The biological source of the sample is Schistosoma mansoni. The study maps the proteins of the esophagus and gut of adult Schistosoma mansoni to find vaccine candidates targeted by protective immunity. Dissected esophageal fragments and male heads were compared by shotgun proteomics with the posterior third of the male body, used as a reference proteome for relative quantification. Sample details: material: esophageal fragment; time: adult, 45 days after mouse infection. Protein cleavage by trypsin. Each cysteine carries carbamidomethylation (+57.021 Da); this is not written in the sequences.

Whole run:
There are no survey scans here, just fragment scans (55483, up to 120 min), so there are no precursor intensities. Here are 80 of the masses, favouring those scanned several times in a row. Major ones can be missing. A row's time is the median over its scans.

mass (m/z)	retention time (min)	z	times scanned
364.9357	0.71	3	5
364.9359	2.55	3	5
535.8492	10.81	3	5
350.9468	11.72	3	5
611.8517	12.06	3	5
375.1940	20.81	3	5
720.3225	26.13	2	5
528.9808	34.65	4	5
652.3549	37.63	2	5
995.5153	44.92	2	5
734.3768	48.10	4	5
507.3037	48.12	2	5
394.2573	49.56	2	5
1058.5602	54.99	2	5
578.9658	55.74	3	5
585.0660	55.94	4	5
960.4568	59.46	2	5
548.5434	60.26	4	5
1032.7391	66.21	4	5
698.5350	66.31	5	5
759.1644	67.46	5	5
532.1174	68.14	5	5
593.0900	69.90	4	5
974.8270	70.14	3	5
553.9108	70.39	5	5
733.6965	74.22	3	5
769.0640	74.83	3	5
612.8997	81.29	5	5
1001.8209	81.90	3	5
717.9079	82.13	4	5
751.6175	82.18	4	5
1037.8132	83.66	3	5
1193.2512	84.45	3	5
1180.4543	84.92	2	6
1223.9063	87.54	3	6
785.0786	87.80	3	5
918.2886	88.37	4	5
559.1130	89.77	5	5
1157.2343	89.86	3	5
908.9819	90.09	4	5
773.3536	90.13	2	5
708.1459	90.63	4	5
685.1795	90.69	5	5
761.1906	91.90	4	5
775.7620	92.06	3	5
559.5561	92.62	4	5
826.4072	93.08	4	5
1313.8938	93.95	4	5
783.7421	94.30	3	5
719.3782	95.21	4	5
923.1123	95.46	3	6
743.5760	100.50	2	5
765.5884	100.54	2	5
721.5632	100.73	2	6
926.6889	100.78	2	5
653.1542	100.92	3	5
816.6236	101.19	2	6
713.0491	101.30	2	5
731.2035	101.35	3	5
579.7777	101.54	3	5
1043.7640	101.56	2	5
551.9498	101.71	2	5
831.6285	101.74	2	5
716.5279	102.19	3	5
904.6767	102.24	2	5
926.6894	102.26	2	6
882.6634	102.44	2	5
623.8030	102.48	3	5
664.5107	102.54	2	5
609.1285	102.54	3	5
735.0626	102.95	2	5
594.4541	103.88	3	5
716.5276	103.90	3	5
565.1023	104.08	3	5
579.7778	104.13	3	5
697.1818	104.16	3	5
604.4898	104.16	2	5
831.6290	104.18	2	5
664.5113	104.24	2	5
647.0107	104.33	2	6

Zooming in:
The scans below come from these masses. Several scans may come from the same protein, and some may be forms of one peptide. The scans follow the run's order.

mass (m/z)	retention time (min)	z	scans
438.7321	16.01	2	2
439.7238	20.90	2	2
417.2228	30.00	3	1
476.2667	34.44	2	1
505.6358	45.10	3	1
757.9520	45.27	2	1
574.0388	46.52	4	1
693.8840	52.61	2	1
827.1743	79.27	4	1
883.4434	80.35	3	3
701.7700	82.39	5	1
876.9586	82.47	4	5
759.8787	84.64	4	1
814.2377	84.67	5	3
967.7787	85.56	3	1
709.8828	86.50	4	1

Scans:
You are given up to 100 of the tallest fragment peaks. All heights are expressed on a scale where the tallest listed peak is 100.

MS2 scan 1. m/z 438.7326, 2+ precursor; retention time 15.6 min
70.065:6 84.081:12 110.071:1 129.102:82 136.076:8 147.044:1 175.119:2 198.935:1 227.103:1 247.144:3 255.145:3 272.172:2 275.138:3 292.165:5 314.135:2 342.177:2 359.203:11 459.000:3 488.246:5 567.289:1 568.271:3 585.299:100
Marked peaks:
175.119	y1
272.172	y2
359.203	y3
488.246	y4
585.299	y5
292.165	b2
255.145	y2-NH3
342.177	y3-NH3
567.289	y5-H2O
568.271	y5-NH3
275.138	b2-NH3
227.103	internal-PE
314.135	internal-PES
70.065	Imm-P
84.081	Imm-K-NH3
136.076	Imm-Y
First choice: YKPESPR (confidence 99%)

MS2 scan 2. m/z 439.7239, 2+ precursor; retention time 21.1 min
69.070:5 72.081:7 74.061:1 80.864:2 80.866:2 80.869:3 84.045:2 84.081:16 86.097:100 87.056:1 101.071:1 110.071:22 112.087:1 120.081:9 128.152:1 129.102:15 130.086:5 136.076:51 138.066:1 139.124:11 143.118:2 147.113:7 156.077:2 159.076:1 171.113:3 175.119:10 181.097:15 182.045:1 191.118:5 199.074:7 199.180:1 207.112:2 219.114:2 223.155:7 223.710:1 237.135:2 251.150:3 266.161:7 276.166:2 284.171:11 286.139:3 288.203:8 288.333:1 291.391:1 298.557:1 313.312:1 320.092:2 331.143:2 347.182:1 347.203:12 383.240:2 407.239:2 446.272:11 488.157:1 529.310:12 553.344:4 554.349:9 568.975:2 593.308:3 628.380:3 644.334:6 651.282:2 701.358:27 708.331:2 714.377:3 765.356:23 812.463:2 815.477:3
Marked peaks:
175.119	y1
276.166	y2
347.203	y3
446.272	y4
593.308	y5
708.331	y6
765.356	y7
171.113	b2
286.139	b3
529.310	y5-CH4SO
644.334	y6-CH4SO
701.358	y7-CH4SO
143.118	a2
320.092	internal-GDM(ox)
72.081	Imm-V
74.061	Imm-T
86.097	Imm-L/I
112.087	Imm-R-NH3
First choice: IGDM(ox)VATR (confidence 99%)

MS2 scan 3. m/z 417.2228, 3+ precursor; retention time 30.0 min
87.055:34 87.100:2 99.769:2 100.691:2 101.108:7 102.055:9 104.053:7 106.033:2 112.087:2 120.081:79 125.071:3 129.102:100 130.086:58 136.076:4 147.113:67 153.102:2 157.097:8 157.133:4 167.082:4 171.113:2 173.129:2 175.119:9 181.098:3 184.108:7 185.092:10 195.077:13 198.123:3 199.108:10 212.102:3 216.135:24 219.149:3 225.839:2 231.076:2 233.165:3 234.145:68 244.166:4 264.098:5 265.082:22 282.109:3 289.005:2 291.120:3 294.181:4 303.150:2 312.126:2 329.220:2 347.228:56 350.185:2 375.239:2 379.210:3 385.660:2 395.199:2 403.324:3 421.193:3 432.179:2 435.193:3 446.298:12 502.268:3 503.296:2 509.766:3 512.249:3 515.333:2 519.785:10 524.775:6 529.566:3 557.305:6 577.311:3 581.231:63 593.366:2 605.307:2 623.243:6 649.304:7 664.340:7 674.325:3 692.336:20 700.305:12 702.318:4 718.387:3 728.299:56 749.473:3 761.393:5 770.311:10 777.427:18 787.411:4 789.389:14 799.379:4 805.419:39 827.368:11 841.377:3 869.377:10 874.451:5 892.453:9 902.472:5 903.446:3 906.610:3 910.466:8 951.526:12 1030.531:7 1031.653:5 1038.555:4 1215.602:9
Marked peaks:
147.113	y1
234.145	y2
347.228	y3
446.298	y4
593.366	y5
749.473	y6
375.239	y6²⁺
951.526	y8
1038.555	y9
519.785	y9²⁺
379.210	y10³⁺
212.102	b2
903.446	b8
129.102	y1-H2O
130.086	y1-NH3
216.135	y2-H2O
329.220	y3-H2O
195.077	b2-NH3
282.109	b3-NH3
87.055	a1
184.108	a2
157.097	internal-PS-CO
167.082	internal-PS-H2O
185.092	internal-PS
101.108	Imm-K
112.087	Imm-R-NH3
120.081	Imm-F
First choice: NPSSDRFVLSK (confidence 99%)

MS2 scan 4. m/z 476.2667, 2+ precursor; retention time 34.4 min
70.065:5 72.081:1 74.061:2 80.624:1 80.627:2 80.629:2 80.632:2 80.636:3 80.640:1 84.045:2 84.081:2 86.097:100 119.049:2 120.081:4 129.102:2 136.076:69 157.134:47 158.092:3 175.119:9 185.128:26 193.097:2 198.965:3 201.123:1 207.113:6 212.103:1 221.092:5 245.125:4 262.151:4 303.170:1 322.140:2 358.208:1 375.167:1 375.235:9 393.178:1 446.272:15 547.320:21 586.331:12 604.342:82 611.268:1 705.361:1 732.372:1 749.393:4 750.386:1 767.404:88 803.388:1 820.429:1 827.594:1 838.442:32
Marked peaks:
175.119	y1
262.151	y2
375.235	y3
446.272	y4
547.320	y5
604.342	y6
767.404	y7
838.442	y8
185.128	b2
158.092	y1-NH3
245.125	y2-NH3
358.208	y3-NH3
586.331	y6-H2O
749.393	y7-H2O
750.386	y7-NH3
820.429	y8-H2O
157.134	a2
193.097	internal-YG-CO
201.123	internal-LS
221.092	internal-YG
322.140	internal-YGT
393.178	internal-AYGT
74.061	Imm-T
86.097	Imm-L/I
136.076	Imm-Y
First choice: LAYGTALSR (confidence 99%)

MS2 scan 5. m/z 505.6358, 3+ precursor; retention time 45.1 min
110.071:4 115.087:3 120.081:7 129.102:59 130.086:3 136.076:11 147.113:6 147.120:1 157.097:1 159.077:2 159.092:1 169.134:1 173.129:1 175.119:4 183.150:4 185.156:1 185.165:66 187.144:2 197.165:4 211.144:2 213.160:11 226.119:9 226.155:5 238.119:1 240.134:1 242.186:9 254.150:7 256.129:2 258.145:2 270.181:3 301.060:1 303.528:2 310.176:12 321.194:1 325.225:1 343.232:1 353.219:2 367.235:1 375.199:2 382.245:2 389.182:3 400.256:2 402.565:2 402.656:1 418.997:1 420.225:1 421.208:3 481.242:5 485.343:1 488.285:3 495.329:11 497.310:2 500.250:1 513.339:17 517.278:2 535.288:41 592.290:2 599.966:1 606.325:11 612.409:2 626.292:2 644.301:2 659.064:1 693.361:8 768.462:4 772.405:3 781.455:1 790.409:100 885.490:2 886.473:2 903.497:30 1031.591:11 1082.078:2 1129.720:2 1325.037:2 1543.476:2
Marked peaks:
147.113	y1
310.176	y2
535.288	y4
606.325	y5
693.361	y6
790.409	y7
903.497	y8
1031.591	y9
213.160	b2
270.181	b3
612.409	b6
129.102	y1-H2O
130.086	y1-NH3
420.225	y3-H2O
421.208	y3-NH3
517.278	y4-H2O
772.405	y7-H2O
885.490	y8-H2O
886.473	y8-NH3
353.219	b4-H2O
185.165	a2
242.186	a3
157.097	internal-VG
159.077	internal-GT
183.150	internal-LP-CO
211.144	internal-LP
226.119	internal-PQ
238.119	internal-PSA-H2O
240.134	internal-VGT-H2O
256.129	internal-PSA
258.145	internal-VGT
325.225	internal-TIK-H2O
343.232	internal-TIK
389.182	internal-PQY
400.256	internal-GTIK
481.242	internal-PSAPQ
644.301	internal-PSAPQY
136.076	Imm-Y
First choice: LVGTIKLPSAPQYK (confidence 99%)

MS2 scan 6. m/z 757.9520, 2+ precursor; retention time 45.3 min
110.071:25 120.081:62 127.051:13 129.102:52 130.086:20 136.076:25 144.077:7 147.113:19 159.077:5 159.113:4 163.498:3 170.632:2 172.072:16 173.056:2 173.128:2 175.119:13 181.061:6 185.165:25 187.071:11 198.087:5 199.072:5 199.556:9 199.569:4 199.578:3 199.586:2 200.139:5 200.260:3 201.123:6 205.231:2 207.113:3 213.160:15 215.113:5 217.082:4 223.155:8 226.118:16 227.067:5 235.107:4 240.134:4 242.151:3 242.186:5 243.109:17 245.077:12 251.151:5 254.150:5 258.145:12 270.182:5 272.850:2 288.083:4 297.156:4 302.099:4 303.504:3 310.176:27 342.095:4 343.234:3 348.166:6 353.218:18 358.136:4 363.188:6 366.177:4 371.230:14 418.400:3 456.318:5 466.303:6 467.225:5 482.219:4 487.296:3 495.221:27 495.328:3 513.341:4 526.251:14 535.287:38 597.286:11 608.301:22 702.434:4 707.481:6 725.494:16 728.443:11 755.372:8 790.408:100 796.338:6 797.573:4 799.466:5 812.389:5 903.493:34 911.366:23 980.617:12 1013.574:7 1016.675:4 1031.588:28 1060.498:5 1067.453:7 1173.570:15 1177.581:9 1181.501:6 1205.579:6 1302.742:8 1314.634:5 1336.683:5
The same neutral mass as scan 5, at another charge and at about the same time. The peaks in common include that scan's b2, b3, y1, y2, y4, y7, y8 and y9.
Marked peaks:
147.113	y1
310.176	y2
535.287	y4
790.408	y7
903.493	y8
1031.588	y9
1302.742	y12
213.160	b2
270.182	b3
371.230	b4
725.494	b7
980.617	b10
129.102	y1-H2O
130.086	y1-NH3
1013.574	y9-H2O
353.218	b4-H2O
466.303	b5-H2O
707.481	b7-H2O
185.165	a2
242.186	a3
343.234	a4
159.077	internal-GT
226.118	internal-PQ
240.134	internal-VGT-H2O
258.145	internal-VGT
297.156	internal-APQ
456.318	internal-TIKL
136.076	Imm-Y
First choice: LVGTIKLPSAPQYK (confidence 99%)
Looks chimeric with: FSVNGVDQGECFR, 2+, precursor 757.84. Ions: y1 175.119, b2 235.107, y3 482.219, y6 796.338, y7 911.366, y9 1067.453, y10 1181.501

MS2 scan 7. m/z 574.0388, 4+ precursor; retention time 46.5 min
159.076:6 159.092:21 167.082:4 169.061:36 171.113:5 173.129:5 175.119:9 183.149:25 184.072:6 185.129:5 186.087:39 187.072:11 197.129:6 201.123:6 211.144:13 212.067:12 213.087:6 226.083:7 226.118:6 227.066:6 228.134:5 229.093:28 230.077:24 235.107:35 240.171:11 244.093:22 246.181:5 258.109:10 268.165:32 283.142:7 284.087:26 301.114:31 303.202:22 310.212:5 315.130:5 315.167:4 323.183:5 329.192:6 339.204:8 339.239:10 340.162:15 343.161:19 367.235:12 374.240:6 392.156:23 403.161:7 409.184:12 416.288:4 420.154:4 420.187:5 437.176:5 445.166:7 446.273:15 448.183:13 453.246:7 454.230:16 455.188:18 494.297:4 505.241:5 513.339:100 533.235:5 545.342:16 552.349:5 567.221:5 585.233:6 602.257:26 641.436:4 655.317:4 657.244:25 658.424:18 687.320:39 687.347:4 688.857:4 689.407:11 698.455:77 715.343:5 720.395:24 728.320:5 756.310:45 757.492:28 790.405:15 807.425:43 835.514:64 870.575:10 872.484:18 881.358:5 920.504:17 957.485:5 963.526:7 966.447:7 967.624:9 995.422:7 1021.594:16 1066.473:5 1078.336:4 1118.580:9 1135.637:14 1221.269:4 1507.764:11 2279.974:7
Marked peaks:
246.181	y2
303.202	y3
416.288	y4
513.339	y5
641.436	y6
698.455	y7
835.514	y8
1021.594	y9
1135.637	y10
1507.764	y13
186.087	b2
301.114	b3
448.183	b4
602.257	b6
715.343	b7
169.061	b2-NH3
284.087	b3-NH3
585.233	b6-NH3
420.187	a4
687.347	a7
268.165	internal-PGI
315.130	internal-ADQ
323.183	internal-HGK
339.204	internal-PGIA
339.239	internal-KPL
367.235	internal-PLGV
454.230	internal-PGIAD
159.092	Imm-W
First choice: GQDFPGIADQENWHGKPLGVK (confidence 99%)
Looks chimeric with: HFCPDVPIVLVGNKK, 3+, precursor 574.98. Ions: b3 445.166, y4 446.273, y5 545.342, b5 657.244, y6 658.424, b6 756.310, y7 757.492, y8 870.575, b8 966.447, y9 967.624

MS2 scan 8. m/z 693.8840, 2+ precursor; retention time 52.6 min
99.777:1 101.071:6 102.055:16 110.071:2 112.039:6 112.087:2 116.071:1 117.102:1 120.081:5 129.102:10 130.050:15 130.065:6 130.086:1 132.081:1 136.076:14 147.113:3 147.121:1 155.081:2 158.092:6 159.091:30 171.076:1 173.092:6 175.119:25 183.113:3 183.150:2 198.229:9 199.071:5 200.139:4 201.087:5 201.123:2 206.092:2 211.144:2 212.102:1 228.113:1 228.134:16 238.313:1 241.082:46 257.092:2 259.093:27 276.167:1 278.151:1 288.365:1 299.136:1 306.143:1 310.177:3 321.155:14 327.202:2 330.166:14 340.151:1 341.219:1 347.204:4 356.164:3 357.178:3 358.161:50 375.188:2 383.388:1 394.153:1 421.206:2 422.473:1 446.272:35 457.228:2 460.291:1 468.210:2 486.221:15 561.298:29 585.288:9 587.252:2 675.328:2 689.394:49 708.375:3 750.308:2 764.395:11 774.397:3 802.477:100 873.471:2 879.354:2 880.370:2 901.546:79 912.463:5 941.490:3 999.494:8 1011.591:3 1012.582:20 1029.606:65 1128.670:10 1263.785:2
Marked peaks:
175.119	y1
276.167	y2
347.204	y3
446.272	y4
561.298	y5
689.394	y6
802.477	y7
901.546	y8
1029.606	y9
1128.670	y10
130.050	b1
259.093	b2
358.161	b3
486.221	b4
585.288	b5
941.490	b8
158.092	y1-NH3
1011.591	y9-H2O
1012.582	y9-NH3
241.082	b2-H2O
340.151	b3-H2O
468.210	b4-H2O
102.055	a1
330.166	a3
155.081	internal-AT-H2O
173.092	internal-AT
200.139	internal-VQ-CO
228.134	internal-VQ
327.202	internal-VQV
341.219	internal-QVL
357.178	internal-EVQ
101.071	Imm-Q
112.087	Imm-R-NH3
First choice: (ac)-SEVQVLKDVATR (confidence 99%)

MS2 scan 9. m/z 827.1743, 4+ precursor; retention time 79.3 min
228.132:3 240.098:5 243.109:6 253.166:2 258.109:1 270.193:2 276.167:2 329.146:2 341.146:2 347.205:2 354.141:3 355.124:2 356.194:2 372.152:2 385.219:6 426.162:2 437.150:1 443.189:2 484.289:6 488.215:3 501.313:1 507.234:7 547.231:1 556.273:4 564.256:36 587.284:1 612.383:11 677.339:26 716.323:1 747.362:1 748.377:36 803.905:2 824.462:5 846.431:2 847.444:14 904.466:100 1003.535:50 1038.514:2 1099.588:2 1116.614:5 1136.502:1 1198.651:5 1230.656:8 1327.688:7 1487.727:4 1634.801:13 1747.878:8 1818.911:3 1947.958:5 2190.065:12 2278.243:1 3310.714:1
Marked peaks:
276.167	y2
347.205	y3
507.234	y4
564.256	y5
677.339	y6
748.377	y7
847.444	y8
904.466	y9
1003.535	y10
1116.614	y11
1230.656	y12
270.193	b2
385.219	b3
484.289	b4
612.383	b5
824.462	b7
1099.588	b9
1198.651	b10
1327.688	b11
1487.727	b12
1634.801	b13
1747.878	b14
1818.911	b15
1947.958	b16
1038.514	b17²⁺
2190.065	b18
547.231	y5-NH3
253.166	b2-NH3
240.098	internal-EQ-H2O
243.109	internal-QN
258.109	internal-EQ
329.146	internal-AEQ
341.146	internal-PDQ
354.141	internal-EQN-H2O
356.194	internal-QNL
372.152	internal-EQN
437.150	internal-ECF
443.189	internal-AEQN
488.215	internal-PDQF
587.284	internal-PDQFV
716.323	internal-PDQFVE
First choice: LRDVKPDQFVECFIAEQNLVGVAIGCATR (confidence 99%)

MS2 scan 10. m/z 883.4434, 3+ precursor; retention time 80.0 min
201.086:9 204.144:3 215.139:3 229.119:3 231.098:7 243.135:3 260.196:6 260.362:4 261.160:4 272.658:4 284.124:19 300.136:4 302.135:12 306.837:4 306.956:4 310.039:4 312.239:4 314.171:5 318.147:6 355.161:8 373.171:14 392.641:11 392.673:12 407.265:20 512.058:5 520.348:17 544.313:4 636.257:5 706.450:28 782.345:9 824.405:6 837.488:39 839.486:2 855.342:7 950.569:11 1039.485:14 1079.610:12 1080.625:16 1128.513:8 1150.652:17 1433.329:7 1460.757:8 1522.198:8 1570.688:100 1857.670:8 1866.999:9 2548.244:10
Marked peaks:
260.196	y2
407.265	y3
520.348	y4
706.450	y6
837.488	y7
950.569	y8
1079.610	y9
1150.652	y10
302.135	b3
373.171	b4
782.345	b9
284.124	b3-H2O
355.161	b4-H2O
201.086	internal-EA
215.139	internal-EI-CO
231.098	internal-TE
243.135	internal-EI
261.160	internal-LF
300.136	internal-MSV-H2O
314.171	internal-LAE
318.147	internal-MSV
First choice: ATEAAGSGHPTSCASLAEIMSVLFLK (confidence 90%)

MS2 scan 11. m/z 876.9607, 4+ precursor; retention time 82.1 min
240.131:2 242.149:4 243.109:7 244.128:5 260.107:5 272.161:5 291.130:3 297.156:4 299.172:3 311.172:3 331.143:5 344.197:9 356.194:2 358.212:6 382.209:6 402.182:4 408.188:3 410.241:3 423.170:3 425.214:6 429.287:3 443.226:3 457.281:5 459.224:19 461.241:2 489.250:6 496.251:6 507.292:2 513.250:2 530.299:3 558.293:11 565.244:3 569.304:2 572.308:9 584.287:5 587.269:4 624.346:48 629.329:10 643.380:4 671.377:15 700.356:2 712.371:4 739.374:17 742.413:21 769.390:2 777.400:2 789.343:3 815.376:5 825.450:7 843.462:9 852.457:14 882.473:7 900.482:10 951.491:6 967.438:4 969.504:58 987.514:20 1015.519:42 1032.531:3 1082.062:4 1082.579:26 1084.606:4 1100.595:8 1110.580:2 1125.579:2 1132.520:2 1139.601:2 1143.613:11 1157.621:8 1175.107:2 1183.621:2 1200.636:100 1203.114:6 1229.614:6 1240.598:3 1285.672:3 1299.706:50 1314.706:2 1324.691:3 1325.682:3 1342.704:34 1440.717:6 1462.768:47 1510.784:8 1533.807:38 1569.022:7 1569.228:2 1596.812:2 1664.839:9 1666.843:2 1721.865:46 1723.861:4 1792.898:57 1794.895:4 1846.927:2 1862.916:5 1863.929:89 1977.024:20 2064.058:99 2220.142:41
Marked peaks:
425.214	y3
496.251	y4
624.346	y5
739.374	y6
852.457	y7
1015.519	y8
1143.613	y9
1200.636	y10
1299.706	y11
1462.768	y12
1533.807	y13
1664.839	y14
1721.865	y15
1792.898	y16
1863.929	y17
1977.024	y18
2064.058	y19
1032.531	y19²⁺
1082.062	y20²⁺
2220.142	y21
1110.580	y21²⁺
1203.114	y23²⁺
358.212	b3
457.281	b4
572.308	b5
671.377	b6
742.413	b7
843.462	b8
900.482	b9
987.514	b10
1100.595	b11
1157.621	b12
1285.672	b13
1342.704	b14
408.188	y3-NH3
1846.927	y17-NH3
825.450	b8-H2O
882.473	b9-H2O
969.504	b10-H2O
1082.579	b11-H2O
1139.601	b12-H2O
1324.691	b14-H2O
1325.682	b14-NH3
1510.784	b16-H2O
429.287	a4
643.380	a6
1314.706	a14
243.109	internal-GQG
244.128	internal-DK
260.107	internal-AGM
272.161	internal-VAT
299.172	internal-LGQ
331.143	internal-AAGM
344.197	internal-PFV
356.194	internal-LGQG
423.170	internal-GMAY
459.224	internal-PFVD
461.241	internal-FVDV
558.293	internal-PFVDV
629.329	internal-PFVDVA
First choice: LPFVDVATGSLGQGVSIAAGMAYVGKYIDKASYR (confidence 99%)

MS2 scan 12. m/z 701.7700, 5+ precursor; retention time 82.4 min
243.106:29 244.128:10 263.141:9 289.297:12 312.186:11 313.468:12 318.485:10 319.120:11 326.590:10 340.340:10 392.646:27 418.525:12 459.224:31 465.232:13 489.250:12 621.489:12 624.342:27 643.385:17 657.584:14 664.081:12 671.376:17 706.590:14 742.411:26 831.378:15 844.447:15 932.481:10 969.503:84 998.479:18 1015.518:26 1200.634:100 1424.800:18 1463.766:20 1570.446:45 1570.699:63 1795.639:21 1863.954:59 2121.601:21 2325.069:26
Same neutral mass as scan 11, in a different charge state and at about the same time. Shared peaks include scan 11's b6, b7, y5, y8, y10 and y17.
Marked peaks:
624.342	y5
1015.518	y8
1200.634	y10
1863.954	y17
932.481	y17²⁺
671.376	b6
742.411	b7
998.479	y8-NH3
969.503	b10-H2O
243.106	internal-GQG
244.128	internal-DK
263.141	internal-YV
459.224	internal-PFVD
First choice: LPFVDVATGSLGQGVSIAAGMAYVGKYIDKASYR (confidence 60%)

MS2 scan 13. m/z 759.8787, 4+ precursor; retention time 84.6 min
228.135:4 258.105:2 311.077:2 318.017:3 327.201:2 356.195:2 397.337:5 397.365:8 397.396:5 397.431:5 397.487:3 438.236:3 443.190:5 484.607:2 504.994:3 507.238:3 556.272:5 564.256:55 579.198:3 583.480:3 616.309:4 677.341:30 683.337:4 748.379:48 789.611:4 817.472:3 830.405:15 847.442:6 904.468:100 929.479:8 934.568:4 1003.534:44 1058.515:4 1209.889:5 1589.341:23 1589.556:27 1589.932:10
Against scan 9, the neutral mass is about 269.18 Da lighter. Shared peaks include scan 9's y4, y5, y6, y7, y8, y9 and y10. Shifted by that mass: scan 9's b9 to 830.405 (b7 here), b10 to 929.479 (b8 here), b11 to 1058.515 (b9 here).
Marked peaks:
507.238	y4
564.256	y5
677.341	y6
748.379	y7
847.442	y8
904.468	y9
1003.534	y10
683.337	b6
830.405	b7
929.479	b8
1058.515	b9
228.135	internal-NL
327.201	internal-NLV
356.195	internal-QNL
443.190	internal-AEQN
First choice: DVKPDQFVECFIAEQNLVGVAIGCATR (confidence 90%)

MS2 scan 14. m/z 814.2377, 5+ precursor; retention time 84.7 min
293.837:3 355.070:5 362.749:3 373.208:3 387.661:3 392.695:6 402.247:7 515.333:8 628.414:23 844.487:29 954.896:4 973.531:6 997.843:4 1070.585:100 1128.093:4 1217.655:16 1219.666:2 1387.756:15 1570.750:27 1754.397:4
Marked peaks:
402.247	y3
515.333	y4
628.414	y5
844.487	y7
973.531	y8
1070.585	y9
1217.655	y10
1387.756	y12
First choice: NPSSDRFVLSKGHAAPILYAAWAQVGLFPESELLNLR (confidence 60%)

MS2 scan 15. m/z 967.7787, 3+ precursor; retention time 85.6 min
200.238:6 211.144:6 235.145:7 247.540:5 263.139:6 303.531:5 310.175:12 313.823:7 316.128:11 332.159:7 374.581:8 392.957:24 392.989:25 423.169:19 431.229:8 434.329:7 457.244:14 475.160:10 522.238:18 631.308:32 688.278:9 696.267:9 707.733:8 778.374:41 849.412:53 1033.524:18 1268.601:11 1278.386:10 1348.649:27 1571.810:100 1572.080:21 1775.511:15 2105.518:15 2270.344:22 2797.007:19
Marked peaks:
310.175	y2
457.244	y3
631.308	y5
778.374	y6
849.412	y7
1033.524	y9
1348.649	y11
263.139	b2
423.169	b3
522.238	b4
235.145	a2
First choice: VYCVVGDGESTEGSIWEALAFSSFYK (confidence 90%)

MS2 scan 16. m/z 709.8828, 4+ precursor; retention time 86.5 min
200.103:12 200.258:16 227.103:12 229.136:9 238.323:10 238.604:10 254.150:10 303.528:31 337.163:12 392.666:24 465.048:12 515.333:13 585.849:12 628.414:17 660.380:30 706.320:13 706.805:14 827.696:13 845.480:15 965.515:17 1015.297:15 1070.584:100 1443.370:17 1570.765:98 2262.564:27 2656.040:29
Marked peaks:
515.333	y4
628.414	y5
1070.584	y9
337.163	b4
660.380	b7
965.515	b10
First choice: GHAAPILYAAWAQVGLFPESELLNLR (confidence 60%)

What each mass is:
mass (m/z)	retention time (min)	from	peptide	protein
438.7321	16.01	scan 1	YKPESPR	transketolase (A0A5K4F1T0)
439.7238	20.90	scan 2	IGDM(ox)VATR	transketolase (A0A5K4F1T0)
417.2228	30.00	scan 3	NPSSDRFVLSK	transketolase (A0A5K4F1T0)
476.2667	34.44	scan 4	LAYGTALSR	transketolase (A0A5K4F1T0)
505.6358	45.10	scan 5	LVGTIKLPSAPQYK	transketolase (A0A5K4F1T0)
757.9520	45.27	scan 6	LVGTIKLPSAPQYK	transketolase (A0A5K4F1T0)
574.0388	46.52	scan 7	GQDFPGIADQENWHGKPLGVK	transketolase (A0A5K4F1T0)
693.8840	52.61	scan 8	(ac)-SEVQVLKDVATR	transketolase (A0A5K4F1T0)
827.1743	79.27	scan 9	LRDVKPDQFVECFIAEQNLVGVAIGCATR	transketolase (A0A5K4F1T0)
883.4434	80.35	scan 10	ATEAAGSGHPTSCASLAEIMSVLFLK	transketolase (A0A5K4F1T0)
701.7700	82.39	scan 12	LPFVDVATGSLGQGVSIAAGMAYVGKYIDKASYR (uncertain)	transketolase (A0A5K4F1T0), if the peptide is right
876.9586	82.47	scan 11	LPFVDVATGSLGQGVSIAAGMAYVGKYIDKASYR	transketolase (A0A5K4F1T0)
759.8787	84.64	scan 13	DVKPDQFVECFIAEQNLVGVAIGCATR	transketolase (A0A5K4F1T0)
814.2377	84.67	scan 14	NPSSDRFVLSKGHAAPILYAAWAQVGLFPESELLNLR (uncertain)	transketolase (A0A5K4F1T0), if the peptide is right
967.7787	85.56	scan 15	VYCVVGDGESTEGSIWEALAFSSFYK	transketolase (A0A5K4F1T0)
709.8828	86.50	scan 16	GHAAPILYAAWAQVGLFPESELLNLR (uncertain)	transketolase (A0A5K4F1T0), if the peptide is right

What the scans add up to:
- Scans 1, 2, 3, 4, 5, 6, 7, 8, 9, 10, 11, 13 and 15: 12 peptides of transketolase (A0A5K4F1T0). These scans cover residues 2-13, 21-46, 50-67, 107-166, 240-260, 295-325 and 349-377 of its 624 residues. Scans 12, 14 and 16 may belong here too.